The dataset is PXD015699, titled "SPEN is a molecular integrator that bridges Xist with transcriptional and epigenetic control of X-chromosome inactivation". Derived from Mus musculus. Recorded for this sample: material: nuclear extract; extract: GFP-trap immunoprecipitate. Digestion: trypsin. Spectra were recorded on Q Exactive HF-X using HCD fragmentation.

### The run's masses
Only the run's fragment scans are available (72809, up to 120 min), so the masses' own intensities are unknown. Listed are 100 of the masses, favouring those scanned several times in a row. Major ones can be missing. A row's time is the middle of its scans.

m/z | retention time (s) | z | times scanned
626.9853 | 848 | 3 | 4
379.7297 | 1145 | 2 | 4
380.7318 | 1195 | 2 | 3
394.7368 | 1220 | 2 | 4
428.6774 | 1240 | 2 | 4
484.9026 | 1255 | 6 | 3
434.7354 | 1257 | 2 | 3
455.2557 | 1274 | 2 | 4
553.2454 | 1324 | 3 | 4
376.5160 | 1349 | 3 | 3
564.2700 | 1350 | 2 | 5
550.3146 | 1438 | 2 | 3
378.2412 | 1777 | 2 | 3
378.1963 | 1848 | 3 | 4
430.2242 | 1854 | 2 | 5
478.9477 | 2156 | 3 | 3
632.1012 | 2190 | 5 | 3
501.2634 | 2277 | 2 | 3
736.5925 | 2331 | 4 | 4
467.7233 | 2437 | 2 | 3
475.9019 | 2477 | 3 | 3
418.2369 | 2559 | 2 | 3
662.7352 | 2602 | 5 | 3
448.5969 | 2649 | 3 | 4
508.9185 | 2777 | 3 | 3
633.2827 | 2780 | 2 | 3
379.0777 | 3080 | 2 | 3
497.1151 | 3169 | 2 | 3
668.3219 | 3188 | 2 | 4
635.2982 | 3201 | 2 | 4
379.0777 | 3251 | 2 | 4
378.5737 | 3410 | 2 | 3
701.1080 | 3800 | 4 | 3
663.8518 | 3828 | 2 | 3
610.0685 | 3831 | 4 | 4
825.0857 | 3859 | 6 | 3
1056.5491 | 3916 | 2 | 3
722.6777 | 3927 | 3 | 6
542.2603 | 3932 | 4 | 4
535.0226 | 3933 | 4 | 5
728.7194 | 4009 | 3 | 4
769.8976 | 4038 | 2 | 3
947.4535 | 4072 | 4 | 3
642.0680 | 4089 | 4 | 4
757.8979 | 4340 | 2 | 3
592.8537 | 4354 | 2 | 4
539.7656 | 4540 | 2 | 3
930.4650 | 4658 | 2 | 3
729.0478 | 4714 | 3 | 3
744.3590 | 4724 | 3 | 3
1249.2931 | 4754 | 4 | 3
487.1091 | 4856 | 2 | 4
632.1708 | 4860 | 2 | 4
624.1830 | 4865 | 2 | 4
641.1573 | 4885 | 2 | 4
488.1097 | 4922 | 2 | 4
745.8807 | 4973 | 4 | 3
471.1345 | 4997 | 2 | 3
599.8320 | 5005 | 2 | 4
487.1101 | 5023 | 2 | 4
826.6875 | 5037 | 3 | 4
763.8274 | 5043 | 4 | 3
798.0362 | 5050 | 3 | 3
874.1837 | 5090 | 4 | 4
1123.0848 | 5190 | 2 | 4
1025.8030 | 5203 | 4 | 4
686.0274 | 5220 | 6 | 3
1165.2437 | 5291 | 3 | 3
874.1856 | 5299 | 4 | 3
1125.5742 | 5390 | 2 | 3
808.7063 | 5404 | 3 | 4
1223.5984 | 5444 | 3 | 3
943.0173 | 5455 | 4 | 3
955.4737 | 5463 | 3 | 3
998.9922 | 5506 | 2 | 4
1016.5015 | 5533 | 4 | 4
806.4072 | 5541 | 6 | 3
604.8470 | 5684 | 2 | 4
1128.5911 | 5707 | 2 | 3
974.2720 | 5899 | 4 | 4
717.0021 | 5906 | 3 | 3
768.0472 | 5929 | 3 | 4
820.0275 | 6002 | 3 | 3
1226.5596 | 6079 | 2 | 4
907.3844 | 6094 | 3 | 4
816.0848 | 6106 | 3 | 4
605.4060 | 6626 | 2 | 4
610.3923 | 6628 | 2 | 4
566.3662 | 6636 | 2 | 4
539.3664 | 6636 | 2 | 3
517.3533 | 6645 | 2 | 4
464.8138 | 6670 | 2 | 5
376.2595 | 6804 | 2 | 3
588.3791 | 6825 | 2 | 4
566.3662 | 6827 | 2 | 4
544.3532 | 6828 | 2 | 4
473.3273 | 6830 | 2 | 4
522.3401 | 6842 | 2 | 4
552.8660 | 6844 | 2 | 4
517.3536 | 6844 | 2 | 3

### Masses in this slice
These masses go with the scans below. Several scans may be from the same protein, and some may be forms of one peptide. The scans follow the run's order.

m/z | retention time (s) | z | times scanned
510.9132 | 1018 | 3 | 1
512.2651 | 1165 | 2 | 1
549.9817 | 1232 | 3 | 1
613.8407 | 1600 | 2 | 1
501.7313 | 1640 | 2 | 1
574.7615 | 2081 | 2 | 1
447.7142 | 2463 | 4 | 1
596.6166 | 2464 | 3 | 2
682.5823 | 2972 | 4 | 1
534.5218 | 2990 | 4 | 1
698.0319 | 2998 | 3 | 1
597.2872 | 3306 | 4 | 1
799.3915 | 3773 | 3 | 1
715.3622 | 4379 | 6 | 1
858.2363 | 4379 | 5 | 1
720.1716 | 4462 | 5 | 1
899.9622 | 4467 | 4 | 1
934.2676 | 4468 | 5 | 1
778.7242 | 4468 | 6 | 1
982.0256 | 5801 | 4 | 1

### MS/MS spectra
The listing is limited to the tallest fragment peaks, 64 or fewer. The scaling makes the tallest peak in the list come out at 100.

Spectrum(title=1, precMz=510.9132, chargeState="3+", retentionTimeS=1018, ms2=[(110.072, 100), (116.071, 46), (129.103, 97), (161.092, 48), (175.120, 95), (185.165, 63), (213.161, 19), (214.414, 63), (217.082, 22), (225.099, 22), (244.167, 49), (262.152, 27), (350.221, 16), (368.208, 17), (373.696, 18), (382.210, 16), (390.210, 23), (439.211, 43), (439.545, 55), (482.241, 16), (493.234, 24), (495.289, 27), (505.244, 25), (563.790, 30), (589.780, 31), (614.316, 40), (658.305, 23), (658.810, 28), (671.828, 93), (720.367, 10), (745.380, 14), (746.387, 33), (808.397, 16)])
Peak identities: y1 +R (175.12) | y3 +NT (390.21) | y4 +D (505.24) | y9^2+ (563.79) | y10^2+ +T (614.32) | y11^2+ +D (671.83) | a2 (161.09) | imm(H) (110.07)
Proposed peptide: STDTSQRHLDNTR, probability 0.95
From: Protein Jade-1 (Jade1, Q6ZPI0)

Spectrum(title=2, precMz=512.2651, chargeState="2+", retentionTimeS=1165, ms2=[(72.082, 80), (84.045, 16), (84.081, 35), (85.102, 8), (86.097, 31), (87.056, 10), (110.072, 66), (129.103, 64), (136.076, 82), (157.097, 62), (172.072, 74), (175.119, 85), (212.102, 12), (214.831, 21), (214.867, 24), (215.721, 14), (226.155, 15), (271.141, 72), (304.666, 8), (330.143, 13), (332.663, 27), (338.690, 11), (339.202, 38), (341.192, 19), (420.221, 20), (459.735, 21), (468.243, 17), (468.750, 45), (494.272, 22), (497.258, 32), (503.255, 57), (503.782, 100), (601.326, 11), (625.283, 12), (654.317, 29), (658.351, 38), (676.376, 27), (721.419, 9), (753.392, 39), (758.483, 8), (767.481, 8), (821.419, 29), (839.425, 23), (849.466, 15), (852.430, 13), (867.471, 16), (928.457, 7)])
Peak identities: y3 +HGK (341.19) | y6 +TPD (654.32) | y7 +V (753.39) | b2 +NG (172.07) | b3 +V (271.14) | y1-H2O (129.10) | a1 (87.06) | precursor-H2O^2+ (503.26) | imm(V) (72.08) | imm(K-NH3) (84.08) | imm(H) (110.07)
Proposed peptide: NGVVTPDHGK, probability 0.90
From: Protein Jade-1 (Jade1, Q6ZPI0)

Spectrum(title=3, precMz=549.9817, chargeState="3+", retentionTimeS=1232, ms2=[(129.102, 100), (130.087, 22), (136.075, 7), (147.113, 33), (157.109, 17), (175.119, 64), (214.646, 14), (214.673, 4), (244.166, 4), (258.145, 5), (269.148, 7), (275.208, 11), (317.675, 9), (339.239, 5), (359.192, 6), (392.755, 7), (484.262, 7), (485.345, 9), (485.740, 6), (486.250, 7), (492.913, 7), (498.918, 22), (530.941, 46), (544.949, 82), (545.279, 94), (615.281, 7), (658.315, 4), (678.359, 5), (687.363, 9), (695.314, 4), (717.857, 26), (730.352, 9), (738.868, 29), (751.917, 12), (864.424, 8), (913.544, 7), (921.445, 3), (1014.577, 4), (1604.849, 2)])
Peak identities: y1 +K (147.11) | y2 +K (275.21) | y4 +PL (485.35) | y7^2+ +GKN (392.76) | y8 +E (913.54) | b5^2+ (269.15) | b6^2+ +P (317.68) | b8 +TE (864.42) | b9 +G (921.45) | b13^2+ (687.36) | y1-H2O (129.10) | y1-NH3 (130.09) | b7-H2O^2+ (359.19) | b13-H2O^2+ (678.36)
Proposed peptide: HRTAAPTEGKNPLKK, probability 0.99
From: RNA-binding protein 15 (Rbm15, Q0VBL3)

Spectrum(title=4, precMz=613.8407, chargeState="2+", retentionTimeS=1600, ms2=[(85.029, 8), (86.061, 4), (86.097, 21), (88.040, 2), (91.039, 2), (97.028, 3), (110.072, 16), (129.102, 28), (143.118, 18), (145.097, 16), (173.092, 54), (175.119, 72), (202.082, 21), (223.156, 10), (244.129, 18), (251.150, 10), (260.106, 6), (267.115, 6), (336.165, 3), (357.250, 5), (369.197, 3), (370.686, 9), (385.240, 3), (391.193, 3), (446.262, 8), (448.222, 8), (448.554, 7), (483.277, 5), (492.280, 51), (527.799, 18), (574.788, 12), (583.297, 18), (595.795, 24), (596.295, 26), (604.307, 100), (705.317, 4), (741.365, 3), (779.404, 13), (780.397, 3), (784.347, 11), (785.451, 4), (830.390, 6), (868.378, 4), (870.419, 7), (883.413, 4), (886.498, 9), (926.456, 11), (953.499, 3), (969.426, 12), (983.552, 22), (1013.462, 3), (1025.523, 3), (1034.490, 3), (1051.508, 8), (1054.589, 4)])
Peak identities: y3 +PLK (357.25) | y7 (785.45) | y8 +T (886.50) | y9 +P (983.55) | y9^2+ (492.28) | y10 +A (1054.59) | y10^2+ (527.80) | b2 +TA (173.09) | b3 +A (244.13) | y1-H2O (129.10) | y9-H2O^2+ (483.28) | a2 (145.10) | imm(L/I) (86.10)
Proposed peptide: TAAPTEGKNPLK, probability 0.90
From: RNA-binding protein 15 (Rbm15, Q0VBL3)
Probably mixed in: MQTYQDAESR, charge 2, m/z 614.77; its peaks: y1 (175.12) | b2 (260.11) | y3 (391.19) | y6 (705.32) | y7 (868.38) | y8 (969.43)

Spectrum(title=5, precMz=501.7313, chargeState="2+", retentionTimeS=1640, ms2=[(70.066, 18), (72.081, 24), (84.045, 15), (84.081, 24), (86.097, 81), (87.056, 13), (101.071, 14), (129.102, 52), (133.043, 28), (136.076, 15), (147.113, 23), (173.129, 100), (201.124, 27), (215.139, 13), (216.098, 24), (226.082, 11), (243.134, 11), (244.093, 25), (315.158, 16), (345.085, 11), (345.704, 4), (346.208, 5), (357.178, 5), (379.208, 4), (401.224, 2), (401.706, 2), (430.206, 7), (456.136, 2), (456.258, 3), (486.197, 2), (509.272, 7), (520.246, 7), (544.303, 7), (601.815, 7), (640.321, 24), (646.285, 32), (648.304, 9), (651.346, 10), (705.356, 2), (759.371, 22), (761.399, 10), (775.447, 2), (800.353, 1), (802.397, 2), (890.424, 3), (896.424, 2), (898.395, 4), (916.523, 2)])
Peak identities: no assignments
Proposed peptide: no reliable match

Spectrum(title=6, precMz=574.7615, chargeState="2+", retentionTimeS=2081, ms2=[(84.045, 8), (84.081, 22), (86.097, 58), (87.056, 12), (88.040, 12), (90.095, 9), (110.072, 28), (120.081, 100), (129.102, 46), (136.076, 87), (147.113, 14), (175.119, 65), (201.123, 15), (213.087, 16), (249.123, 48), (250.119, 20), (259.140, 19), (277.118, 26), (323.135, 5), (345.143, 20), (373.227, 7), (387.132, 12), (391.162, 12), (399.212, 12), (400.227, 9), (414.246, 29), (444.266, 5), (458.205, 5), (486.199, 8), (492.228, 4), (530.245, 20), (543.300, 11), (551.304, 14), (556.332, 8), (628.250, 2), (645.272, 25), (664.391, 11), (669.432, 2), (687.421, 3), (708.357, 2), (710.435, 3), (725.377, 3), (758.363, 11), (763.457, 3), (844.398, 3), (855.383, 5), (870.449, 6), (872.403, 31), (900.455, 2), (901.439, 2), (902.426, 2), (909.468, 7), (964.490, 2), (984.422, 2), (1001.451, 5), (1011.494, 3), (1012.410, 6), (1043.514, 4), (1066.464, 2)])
Peak identities: y1 +R (175.12) | y3 +SH (399.21) | y4 +M (530.25) | y5 +D (645.27) | y6 +L (758.36) | y7 +N (872.40) | y8 +E (1001.45) | b2 +FE (277.12) | b3 +N (391.16) | y5-NH3 (628.25) | y7-NH3 (855.38) | y8-NH3 (984.42) | y8-H2O^2+ (492.23) | a2 (249.12) | imm(E-H2O) (84.05) | imm(L/I) (86.10) | imm(N) (87.06) | imm(D) (88.04) | imm(H) (110.07) | imm(F) (120.08)
Proposed peptide: FENLDMSHR, probability 0.99
From: RNA-binding protein 15 (Rbm15, Q0VBL3)

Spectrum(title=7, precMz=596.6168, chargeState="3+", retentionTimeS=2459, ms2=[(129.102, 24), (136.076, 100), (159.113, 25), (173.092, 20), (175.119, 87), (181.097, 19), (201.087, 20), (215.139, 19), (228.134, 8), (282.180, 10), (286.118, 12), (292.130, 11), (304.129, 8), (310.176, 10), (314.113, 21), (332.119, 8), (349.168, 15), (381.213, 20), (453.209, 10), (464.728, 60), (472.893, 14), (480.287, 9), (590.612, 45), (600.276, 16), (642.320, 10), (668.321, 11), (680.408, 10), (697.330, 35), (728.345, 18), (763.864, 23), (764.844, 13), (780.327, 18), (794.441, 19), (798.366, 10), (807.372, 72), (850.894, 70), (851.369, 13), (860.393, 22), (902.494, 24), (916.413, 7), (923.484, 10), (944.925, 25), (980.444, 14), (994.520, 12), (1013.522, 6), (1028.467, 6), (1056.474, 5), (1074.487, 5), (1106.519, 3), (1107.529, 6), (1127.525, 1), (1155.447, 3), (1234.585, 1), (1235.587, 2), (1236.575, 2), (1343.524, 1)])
Peak identities: y1 +R (175.12) | y3 +YD (453.21) | y4 +F (600.28) | y5 +P (697.33) | y5^2+ (349.17) | y6 +Y (860.39) | y10^3+ (472.89) | b7^2+ (464.73) | b10^2+ +YPF (668.32) | b12^2+ +YD (807.37) | y4-NH3^2+ (292.13) | y11-NH3^2+ (764.84) | b8-NH3 (1074.49) | b12-H2O^2+ (798.37) | a2 (215.14) | precursor-H2O^3+ (590.61) | imm(Y) (136.08)
Proposed peptide: ELERERDYPFYDR, probability 0.90
From: RNA-binding protein 15 (Rbm15, Q0VBL3)

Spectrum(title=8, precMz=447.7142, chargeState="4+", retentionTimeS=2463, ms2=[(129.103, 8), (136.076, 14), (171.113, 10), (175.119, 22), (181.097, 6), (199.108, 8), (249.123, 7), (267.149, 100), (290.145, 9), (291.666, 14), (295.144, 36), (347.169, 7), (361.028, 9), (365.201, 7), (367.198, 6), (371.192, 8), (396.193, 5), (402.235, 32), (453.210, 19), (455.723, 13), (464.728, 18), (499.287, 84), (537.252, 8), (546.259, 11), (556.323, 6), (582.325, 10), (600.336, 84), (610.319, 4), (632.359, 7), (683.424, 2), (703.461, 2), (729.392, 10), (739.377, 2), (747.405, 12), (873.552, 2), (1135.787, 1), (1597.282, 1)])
Same neutral mass as scan 7, at another charge and at about the same time. The peaks in common include that scan's b7^2+, y1 and y3.
Peak identities: y1 +R (175.12) | y2 +D (290.15) | y3 +Y (453.21) | b7^2+ (464.73) | b8^2+ +Y (546.26) | b7-H2O^2+ (455.72) | b8-H2O^2+ (537.25) | imm(Y) (136.08)
Proposed peptide: ELERERDYPFYDR, probability 0.90
From: RNA-binding protein 15 (Rbm15, Q0VBL3)
Probably mixed in: FFTPPASK, charge 2, m/z 447.74; its peaks: b2 (295.14) | b3 (396.19) | y4 (402.24) | y5 (499.29) | y6 (600.34) | y7 (747.41)

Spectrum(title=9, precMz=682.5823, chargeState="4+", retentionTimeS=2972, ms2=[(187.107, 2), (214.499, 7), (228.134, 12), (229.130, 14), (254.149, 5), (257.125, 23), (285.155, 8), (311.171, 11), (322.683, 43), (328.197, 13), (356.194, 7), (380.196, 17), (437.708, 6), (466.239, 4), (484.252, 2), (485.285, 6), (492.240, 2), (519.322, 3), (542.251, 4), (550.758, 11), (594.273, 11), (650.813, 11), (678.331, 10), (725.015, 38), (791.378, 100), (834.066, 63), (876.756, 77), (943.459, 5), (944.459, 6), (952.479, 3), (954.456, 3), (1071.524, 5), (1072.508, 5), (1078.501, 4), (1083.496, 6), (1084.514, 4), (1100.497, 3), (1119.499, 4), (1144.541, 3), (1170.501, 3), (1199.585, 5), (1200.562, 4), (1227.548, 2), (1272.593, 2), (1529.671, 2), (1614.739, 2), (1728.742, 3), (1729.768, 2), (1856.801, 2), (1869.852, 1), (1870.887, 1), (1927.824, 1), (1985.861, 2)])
Peak identities: y5^2+ (322.68) | y6^2+ +D (380.20) | y7^2+ +D (437.71) | y9 +PE (1100.50) | y9^2+ (550.76) | y10^2+ +S (594.27) | y11^2+ +I (650.81) | y18^3+ (725.02) | y21^3+ +GAA (791.38) | y23^3+ +GA (834.07) | y25^3+ +GA (876.76) | b3 +VGA (228.13) | b4 +G (285.16) | b5 +A (356.19) | b7 +GA (484.25) | y9-NH3^2+ (542.25) | y10-NH3 (1170.50) | y18-NH3^2+ (1078.50) | b7-H2O (466.24) | a5 (328.20) | precursor-NH3^4+ (678.33) | int. GAGA (257.13)
Proposed peptide: VGAGAGAAPFREVDEISPEDDQRANR, probability 0.90
From: RNA-binding protein 15 (Rbm15, Q0VBL3)

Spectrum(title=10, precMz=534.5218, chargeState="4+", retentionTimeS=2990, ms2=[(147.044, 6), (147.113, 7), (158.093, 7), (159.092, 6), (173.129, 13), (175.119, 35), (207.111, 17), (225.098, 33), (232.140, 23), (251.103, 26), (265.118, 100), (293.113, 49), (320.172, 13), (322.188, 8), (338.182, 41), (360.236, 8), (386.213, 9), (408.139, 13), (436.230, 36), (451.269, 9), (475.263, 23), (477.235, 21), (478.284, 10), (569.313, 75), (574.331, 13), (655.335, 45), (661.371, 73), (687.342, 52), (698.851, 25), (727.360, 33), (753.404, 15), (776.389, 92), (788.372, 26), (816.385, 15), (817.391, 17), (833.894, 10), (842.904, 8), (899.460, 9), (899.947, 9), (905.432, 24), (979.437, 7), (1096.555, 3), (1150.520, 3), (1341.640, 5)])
Peak identities: y1 +R (175.12) | y2 +F (322.19) | y3 +N (436.23) | y6 +AFV (753.40) | y9^2+ +ERV (569.31) | y11^2+ +GD (655.34) | y12^2+ +S (698.85) | y16^2+ (842.90) | b3 +ISH (338.18) | b4 +L (451.27) | b15^2+ (727.36) | y1-NH3 (158.09) | y16-H2O^2+ (833.89) | b3-H2O (320.17) | a2 (173.13)
Proposed peptide: ISHLSGSGSGDERVAFVNFR, probability 0.99
From: RNA-binding protein 15 (Rbm15, Q0VBL3)

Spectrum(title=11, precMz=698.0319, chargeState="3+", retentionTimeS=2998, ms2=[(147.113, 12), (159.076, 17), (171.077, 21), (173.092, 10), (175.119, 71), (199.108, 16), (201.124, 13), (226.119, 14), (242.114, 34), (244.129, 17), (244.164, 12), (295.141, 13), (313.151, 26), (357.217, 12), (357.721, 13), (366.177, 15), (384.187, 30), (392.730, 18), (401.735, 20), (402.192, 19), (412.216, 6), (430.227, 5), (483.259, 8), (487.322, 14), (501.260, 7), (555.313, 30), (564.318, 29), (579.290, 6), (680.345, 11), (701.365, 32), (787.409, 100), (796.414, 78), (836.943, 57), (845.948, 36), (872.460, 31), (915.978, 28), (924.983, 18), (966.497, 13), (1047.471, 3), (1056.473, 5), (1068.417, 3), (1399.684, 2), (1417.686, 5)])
Peak identities: y1 +R (175.12) | y3 +RR (487.32) | y3^2+ (244.16) | y6^2+ +SLD (401.74) | y9^2+ +PLD (564.32) | y13^2+ (796.41) | y14^2+ +V (845.95) | y16^2+ +SA (924.98) | b3 +AAT (244.13) | y6-H2O^2+ (392.73) | y9-H2O^2+ (555.31) | y11-H2O^2+ (701.37) | y13-H2O^2+ (787.41) | y14-H2O^2+ (836.94) | y15-H2O^2+ (872.46) | y16-H2O^2+ (915.98) | y17-H2O^2+ (966.50) | b3-H2O (226.12) | b4-H2O (313.15) | b5-H2O (384.19) | b6-H2O (483.26) | int. SA (159.08) | int. AT (173.09) | int. VT (201.12)
Proposed peptide: AATSAVTAYEPLDSLDRRR, probability 0.90
From: RNA-binding protein 15 (Rbm15, Q0VBL3)

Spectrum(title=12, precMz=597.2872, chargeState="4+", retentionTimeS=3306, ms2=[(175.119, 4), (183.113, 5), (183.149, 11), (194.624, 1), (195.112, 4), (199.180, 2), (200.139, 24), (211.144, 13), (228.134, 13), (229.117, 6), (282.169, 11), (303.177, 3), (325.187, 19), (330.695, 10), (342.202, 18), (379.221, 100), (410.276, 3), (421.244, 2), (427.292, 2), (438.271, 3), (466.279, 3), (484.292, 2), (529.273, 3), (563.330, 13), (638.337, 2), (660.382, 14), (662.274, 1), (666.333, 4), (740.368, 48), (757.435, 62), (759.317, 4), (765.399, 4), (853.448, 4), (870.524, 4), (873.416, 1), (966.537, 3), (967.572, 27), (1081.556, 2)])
Peak identities: y1 +R (175.12) | y2 +Q (303.18) | y5 +EDD (662.27) | b3 +VGA (228.13) | a3 (200.14)
Proposed peptide: VGAGAGAAPFREVDEISPEDDQR, probability 0.60; alternatively something else, probability 0.40
From: RNA-binding protein 15 (Rbm15, Q0VBL3), if the peptide is right
Probably mixed in: NLPLPPPPPPR, charge 2, m/z 597.85; its peaks: b3 (325.19) | b4 (438.27) | y4 (466.28) | y5 (563.33) | y6 (660.38) | y7 (757.44) | y8 (870.52) | y9 (967.57)

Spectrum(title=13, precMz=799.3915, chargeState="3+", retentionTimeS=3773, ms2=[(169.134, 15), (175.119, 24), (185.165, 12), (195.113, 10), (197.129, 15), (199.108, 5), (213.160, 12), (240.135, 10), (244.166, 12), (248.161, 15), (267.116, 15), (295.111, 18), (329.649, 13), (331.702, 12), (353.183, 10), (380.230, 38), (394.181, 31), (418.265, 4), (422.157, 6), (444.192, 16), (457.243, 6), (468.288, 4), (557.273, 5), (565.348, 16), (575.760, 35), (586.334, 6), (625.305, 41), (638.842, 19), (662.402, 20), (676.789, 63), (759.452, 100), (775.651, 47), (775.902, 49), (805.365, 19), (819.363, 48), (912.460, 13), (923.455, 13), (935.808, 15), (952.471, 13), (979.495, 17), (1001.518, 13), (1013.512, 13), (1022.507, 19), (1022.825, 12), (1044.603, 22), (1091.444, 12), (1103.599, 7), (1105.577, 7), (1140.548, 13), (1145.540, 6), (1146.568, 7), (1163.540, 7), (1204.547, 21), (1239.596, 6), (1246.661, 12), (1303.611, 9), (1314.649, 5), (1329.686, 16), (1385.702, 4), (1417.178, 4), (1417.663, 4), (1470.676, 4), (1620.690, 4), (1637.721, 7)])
Peak identities: y1 +R (175.12) | y4 +PPV (468.29) | y5 +P (565.35) | y6 +P (662.40) | y6^2+ (331.70) | y7 +P (759.45) | y7^2+ (380.23) | y9 +WV (1044.60) | y11 +SD (1246.66) | b5^2+ (329.65) | b9^2+ (575.76) | b11^2+ +SD (676.79) | b13 +WV (1637.72) | b13^2+ (819.36) | b13-NH3 (1620.69)
Proposed peptide: DRDRDLYTDSDWVPPPPPVR, probability 0.90
From: RNA-binding protein 15 (Rbm15, Q0VBL3)

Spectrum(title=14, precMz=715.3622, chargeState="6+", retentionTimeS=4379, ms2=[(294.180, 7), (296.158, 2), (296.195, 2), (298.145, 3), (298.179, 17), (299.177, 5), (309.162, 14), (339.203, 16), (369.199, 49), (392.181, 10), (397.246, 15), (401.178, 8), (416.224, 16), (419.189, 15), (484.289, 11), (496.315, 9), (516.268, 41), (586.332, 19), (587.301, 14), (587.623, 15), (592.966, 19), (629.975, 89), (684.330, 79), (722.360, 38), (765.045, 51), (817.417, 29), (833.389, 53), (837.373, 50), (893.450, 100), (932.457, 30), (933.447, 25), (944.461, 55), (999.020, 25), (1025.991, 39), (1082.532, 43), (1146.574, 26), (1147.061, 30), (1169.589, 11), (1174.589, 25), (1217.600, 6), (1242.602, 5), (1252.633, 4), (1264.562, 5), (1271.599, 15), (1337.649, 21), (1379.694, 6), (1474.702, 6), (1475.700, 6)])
Peak identities: y3 +GHR (369.20) | y4 +F (516.27) | y5^2+ +T (309.16) | y7 +TD (833.39) | y8 +V (932.46) | y10 +EL (1174.59) | y11 +Y (1337.65) | y12 +H (1474.70) | y15^2+ +PLT (893.45) | b4 (484.29) | b7 +FAD (817.42) | b15^2+ (944.46) | b15^3+ (629.98) | b16^2+ +Y (1025.99) | b16^3+ (684.33) | b17^2+ +L (1082.53) | int. LQP (339.20) | y12 13C (1475.70)
Proposed peptide: LRVDFADTEHRYQQQYLQPLPLTHYELVTDTFGHR, probability 0.90
From: RNA-binding protein 15 (Rbm15, Q0VBL3)

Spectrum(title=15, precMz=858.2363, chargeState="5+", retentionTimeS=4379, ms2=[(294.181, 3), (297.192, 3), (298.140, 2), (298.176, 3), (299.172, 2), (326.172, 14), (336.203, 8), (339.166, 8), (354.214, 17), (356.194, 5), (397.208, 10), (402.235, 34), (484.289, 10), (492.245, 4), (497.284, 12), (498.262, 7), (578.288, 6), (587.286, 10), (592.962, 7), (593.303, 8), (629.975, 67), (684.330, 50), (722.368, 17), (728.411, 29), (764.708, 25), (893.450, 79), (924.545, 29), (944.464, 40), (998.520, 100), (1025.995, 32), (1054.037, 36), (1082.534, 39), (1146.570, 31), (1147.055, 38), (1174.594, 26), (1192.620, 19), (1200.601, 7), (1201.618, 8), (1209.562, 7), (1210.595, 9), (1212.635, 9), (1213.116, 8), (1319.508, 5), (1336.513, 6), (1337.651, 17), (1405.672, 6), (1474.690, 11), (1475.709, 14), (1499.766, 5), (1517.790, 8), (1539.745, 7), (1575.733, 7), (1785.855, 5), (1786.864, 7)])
The same neutral mass as scan 14, at another charge and at about the same time. Recurring here: that scan's b15^3+, b16^2+, b16^3+, b17^2+, y10, y11, y12 and y15^2+.
Peak identities: y10 (1174.59) | y11 +Y (1337.65) | y12 +H (1474.69) | y12^3+ (492.25) | y13 +T (1575.73) | y15^2+ +PL (893.45) | y17^2+ +PL (998.52) | y20^2+ +YLQ (1200.60) | b4 (484.29) | b14^3+ (587.29) | b15^2+ +Q (944.46) | b15^3+ (629.98) | b16^2+ +Y (1026.00) | b16^3+ (684.33) | b17^2+ +L (1082.53) | b18^2+ +Q (1146.57) | b18^3+ (764.71) | y18-NH3^2+ (1054.04)
Proposed peptide: LRVDFADTEHRYQQQYLQPLPLTHYELVTDTFGHR, probability 0.90
From: RNA-binding protein 15 (Rbm15, Q0VBL3)

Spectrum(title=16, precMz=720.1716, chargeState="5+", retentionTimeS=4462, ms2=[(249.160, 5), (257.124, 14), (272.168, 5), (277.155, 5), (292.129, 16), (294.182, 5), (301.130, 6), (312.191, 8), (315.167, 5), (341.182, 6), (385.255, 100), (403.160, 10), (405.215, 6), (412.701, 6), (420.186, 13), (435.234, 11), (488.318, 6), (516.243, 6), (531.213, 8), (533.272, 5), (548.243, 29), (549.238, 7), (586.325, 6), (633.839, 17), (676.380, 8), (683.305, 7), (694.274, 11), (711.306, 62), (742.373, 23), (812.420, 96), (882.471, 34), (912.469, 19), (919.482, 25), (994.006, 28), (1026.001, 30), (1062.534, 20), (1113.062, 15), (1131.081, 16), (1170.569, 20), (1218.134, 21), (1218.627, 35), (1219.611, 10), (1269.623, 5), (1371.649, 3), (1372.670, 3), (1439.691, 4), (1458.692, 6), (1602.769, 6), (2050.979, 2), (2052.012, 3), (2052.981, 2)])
Peak identities: y3 +PLR (385.26) | y11^2+ (633.84) | y16^2+ (912.47) | y17^2+ +Y (994.01) | y18^2+ +H (1062.53) | y19^2+ +T (1113.06) | y19^3+ (742.37) | y21^2+ +PL (1218.13) | y21^3+ (812.42) | y23^3+ +PL (882.47) | b2 +YQ (292.13) | b3 +Q (420.19) | b4 +Q (548.24) | b5 +Y (711.31) | b3-NH3 (403.16) | b4-NH3 (531.21) | b5-NH3 (694.27) | int. YL-CO (249.16) | int. QQ (257.12) | int. YL (277.16) | int. PLT-H2O (294.18) | int. HY (301.13) | int. PLT (312.19) | int. QYL (405.22) | int. QQYL (533.27) | y21^2+ 13C (1218.63)
Proposed peptide: YQQQYLQPLPLTHYELVTDTFGHRAPDPLR, probability 0.90
From: RNA-binding protein 15 (Rbm15, Q0VBL3)

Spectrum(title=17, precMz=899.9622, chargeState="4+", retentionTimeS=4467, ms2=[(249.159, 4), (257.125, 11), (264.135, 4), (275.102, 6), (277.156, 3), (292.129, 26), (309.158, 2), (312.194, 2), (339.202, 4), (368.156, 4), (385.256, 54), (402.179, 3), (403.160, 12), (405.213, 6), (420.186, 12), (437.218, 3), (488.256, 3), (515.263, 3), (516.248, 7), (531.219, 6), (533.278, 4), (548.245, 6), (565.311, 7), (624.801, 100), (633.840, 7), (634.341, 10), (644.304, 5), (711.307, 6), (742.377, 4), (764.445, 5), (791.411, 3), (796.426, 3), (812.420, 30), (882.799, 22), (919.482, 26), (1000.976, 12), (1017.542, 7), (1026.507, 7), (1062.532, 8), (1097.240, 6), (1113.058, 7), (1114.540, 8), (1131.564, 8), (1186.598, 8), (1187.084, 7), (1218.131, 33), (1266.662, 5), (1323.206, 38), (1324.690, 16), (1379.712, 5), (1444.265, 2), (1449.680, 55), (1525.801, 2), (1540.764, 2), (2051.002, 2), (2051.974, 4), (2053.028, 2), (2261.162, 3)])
The same neutral mass as scan 16, in a different charge state and at about the same time. Shared peaks include scan 16's b5, y3, y11^2+, y18^2+, y19^2+, y19^3+, y21^2+ and y21^3+.
Peak identities: y3 +PLR (385.26) | y11 (1266.66) | y11^2+ (633.84) | y14^2+ +VTD (791.41) | y18^2+ (1062.53) | y19^2+ +T (1113.06) | y19^3+ (742.38) | y21^2+ +PL (1218.13) | y21^3+ (812.42) | y23^2+ +PL (1323.21) | b2 +YQ (292.13) | b3 +Q (420.19) | b4 +Q (548.25) | b5 +Y (711.31) | b2-NH3 (275.10) | b3-H2O (402.18) | b3-NH3 (403.16) | b4-NH3 (531.22) | b26-NH3^2+ (1540.76) | a2 (264.14) | int. YL-CO (249.16) | int. QQ (257.13) | int. YL (277.16) | int. PLT (312.19) | int. LQP (339.20) | int. QYL (405.21) | int. LTHY (515.26)
Proposed peptide: YQQQYLQPLPLTHYELVTDTFGHRAPDPLR, probability 0.90
From: RNA-binding protein 15 (Rbm15, Q0VBL3)

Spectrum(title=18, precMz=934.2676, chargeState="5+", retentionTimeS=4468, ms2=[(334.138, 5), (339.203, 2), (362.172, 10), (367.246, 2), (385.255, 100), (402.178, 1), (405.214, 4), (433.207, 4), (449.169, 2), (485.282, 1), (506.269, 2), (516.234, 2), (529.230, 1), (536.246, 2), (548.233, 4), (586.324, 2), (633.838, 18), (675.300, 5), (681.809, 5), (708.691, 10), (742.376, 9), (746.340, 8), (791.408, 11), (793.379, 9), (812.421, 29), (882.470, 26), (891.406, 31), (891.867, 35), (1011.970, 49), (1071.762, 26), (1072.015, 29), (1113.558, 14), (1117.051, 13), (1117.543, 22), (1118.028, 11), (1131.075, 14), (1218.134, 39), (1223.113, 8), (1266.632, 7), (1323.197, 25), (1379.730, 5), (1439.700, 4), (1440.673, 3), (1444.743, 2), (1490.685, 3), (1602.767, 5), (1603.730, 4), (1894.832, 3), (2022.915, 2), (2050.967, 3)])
Relative to scan 16, this peptide measures about 1070.48 Da heavier. Recurring here: that scan's y3, y11^2+, y19^3+, y21^2+, y21^3+ and y23^3+. Moved by the same mass: scan 16's b3 to 1490.69 (b12 here).
Peak identities: y3 +PLR (385.26) | y11^2+ (633.84) | y14^2+ +VTD (791.41) | y18^3+ (708.69) | y19^3+ +T (742.38) | y21^2+ +PL (1218.13) | y21^3+ (812.42) | y23^2+ +PL (1323.20) | y23^3+ (882.47) | b3 +VDF (362.17) | b4 +A (433.21) | b5 +D (548.23) | b9^2+ (536.25) | b11^2+ +YQ (681.81) | b12 +Q (1490.69) | b14^2+ +QY (891.41) | b16 +LQ (2022.92) | b16^2+ (1011.97) | b18^2+ +PL (1117.05) | y3-H2O (367.25) | a4 (405.21) | int. DFA (334.14) | int. LQP (339.20) | int. THY (402.18) | int. DFAD (449.17) | b18^2+ 13C (1117.54)
Proposed peptide: VDFADTEHRYQQQYLQPLPLTHYELVTDTFGHRAPDPLR, probability 0.90
From: RNA-binding protein 15 (Rbm15, Q0VBL3)

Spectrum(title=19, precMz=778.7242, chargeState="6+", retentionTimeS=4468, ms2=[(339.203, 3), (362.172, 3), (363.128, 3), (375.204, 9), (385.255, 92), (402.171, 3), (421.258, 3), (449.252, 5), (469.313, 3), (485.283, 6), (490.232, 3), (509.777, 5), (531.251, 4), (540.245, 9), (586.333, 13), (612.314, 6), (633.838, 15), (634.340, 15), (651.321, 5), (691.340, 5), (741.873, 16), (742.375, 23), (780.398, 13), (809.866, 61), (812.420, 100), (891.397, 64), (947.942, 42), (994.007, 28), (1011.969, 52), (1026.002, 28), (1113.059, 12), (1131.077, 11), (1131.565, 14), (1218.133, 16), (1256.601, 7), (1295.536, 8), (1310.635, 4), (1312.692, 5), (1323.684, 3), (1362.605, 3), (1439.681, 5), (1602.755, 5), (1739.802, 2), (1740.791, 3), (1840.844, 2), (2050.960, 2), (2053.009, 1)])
The same neutral mass as scan 18, in a different charge state and at about the same time. Recurring here: scan 18's b3, b14^2+, b16^2+, y3, y11^2+, y19^3+, y21^2+ and y21^3+.
Peak identities: y3 +PLR (385.26) | y9^2+ (509.78) | y11^2+ +TF (633.84) | y13^2+ +TD (741.87) | y17^2+ (994.01) | y19^2+ +TH (1113.06) | y19^3+ (742.38) | y21^2+ +PL (1218.13) | y21^3+ (812.42) | b3 +VDF (362.17) | b11 (1362.61) | b13^2+ +QQ (809.87) | b13^3+ (540.25) | b14^2+ +Y (891.40) | b15^2+ +L (947.94) | b16^2+ +Q (1011.97) | int. LQP (339.20) | int. PLTH (449.25) | int. PLTHY (612.31) | y11^2+ 13C (634.34)
Proposed peptide: VDFADTEHRYQQQYLQPLPLTHYELVTDTFGHRAPDPLR, probability 0.90
From: RNA-binding protein 15 (Rbm15, Q0VBL3)

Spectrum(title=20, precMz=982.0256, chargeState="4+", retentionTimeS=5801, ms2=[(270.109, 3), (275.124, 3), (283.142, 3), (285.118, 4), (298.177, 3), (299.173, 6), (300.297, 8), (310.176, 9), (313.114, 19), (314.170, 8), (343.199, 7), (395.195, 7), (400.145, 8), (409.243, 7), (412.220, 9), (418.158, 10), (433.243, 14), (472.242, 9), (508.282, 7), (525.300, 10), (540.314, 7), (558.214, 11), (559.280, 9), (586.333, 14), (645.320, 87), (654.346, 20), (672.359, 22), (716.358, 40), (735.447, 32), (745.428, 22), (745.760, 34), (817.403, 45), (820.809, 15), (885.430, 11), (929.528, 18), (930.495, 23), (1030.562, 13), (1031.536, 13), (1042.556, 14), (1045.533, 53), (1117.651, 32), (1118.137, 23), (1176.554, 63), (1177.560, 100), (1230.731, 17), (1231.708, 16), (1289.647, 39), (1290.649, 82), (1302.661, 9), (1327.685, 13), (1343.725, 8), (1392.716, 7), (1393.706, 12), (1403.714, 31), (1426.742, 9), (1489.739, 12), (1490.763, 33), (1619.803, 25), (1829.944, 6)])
Peak identities: no assignments
Proposed peptide: no peptide assigned

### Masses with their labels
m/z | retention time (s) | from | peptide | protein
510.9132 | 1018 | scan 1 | STDTSQRHLDNTR | Jade1
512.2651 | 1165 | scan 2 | NGVVTPDHGK | Jade1
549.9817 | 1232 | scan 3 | HRTAAPTEGKNPLKK | Rbm15
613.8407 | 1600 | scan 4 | TAAPTEGKNPLK | Rbm15
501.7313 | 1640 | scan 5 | unlabelled | -
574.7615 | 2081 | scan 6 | FENLDMSHR | Rbm15
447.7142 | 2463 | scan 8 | ELERERDYPFYDR | Rbm15
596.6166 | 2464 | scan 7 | ELERERDYPFYDR | Rbm15
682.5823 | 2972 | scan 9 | VGAGAGAAPFREVDEISPEDDQRANR | Rbm15
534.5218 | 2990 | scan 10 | ISHLSGSGSGDERVAFVNFR | Rbm15
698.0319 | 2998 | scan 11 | AATSAVTAYEPLDSLDRRR | Rbm15
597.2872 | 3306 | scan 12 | VGAGAGAAPFREVDEISPEDDQR (uncertain) | Rbm15, if the peptide is right
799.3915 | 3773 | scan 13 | DRDRDLYTDSDWVPPPPPVR | Rbm15
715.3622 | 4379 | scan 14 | LRVDFADTEHRYQQQYLQPLPLTHYELVTDTFGHR | Rbm15
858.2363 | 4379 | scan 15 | LRVDFADTEHRYQQQYLQPLPLTHYELVTDTFGHR | Rbm15
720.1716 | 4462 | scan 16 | YQQQYLQPLPLTHYELVTDTFGHRAPDPLR | Rbm15
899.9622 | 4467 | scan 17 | YQQQYLQPLPLTHYELVTDTFGHRAPDPLR | Rbm15
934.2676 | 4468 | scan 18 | VDFADTEHRYQQQYLQPLPLTHYELVTDTFGHRAPDPLR | Rbm15
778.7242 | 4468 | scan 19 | VDFADTEHRYQQQYLQPLPLTHYELVTDTFGHRAPDPLR | Rbm15
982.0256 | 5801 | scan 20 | unlabelled | -

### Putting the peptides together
- Scans 1 and 2: 2 peptides of Protein Jade-1 (Jade1, Q6ZPI0). These scans cover residues 650-659 and 688-700 of its 834 residues.
- Scans 3, 4, 6, 7, 8, 9, 10, 11, 13, 14, 15, 16, 17, 18 and 19: 11 peptides of RNA-binding protein 15 (Rbm15, Q0VBL3). These scans cover residues 203-222, 325-337, 348-373, 420-428, 521-561, 574-593, 599-617 and 732-746 of its 962 residues. Scan 12 may belong here too.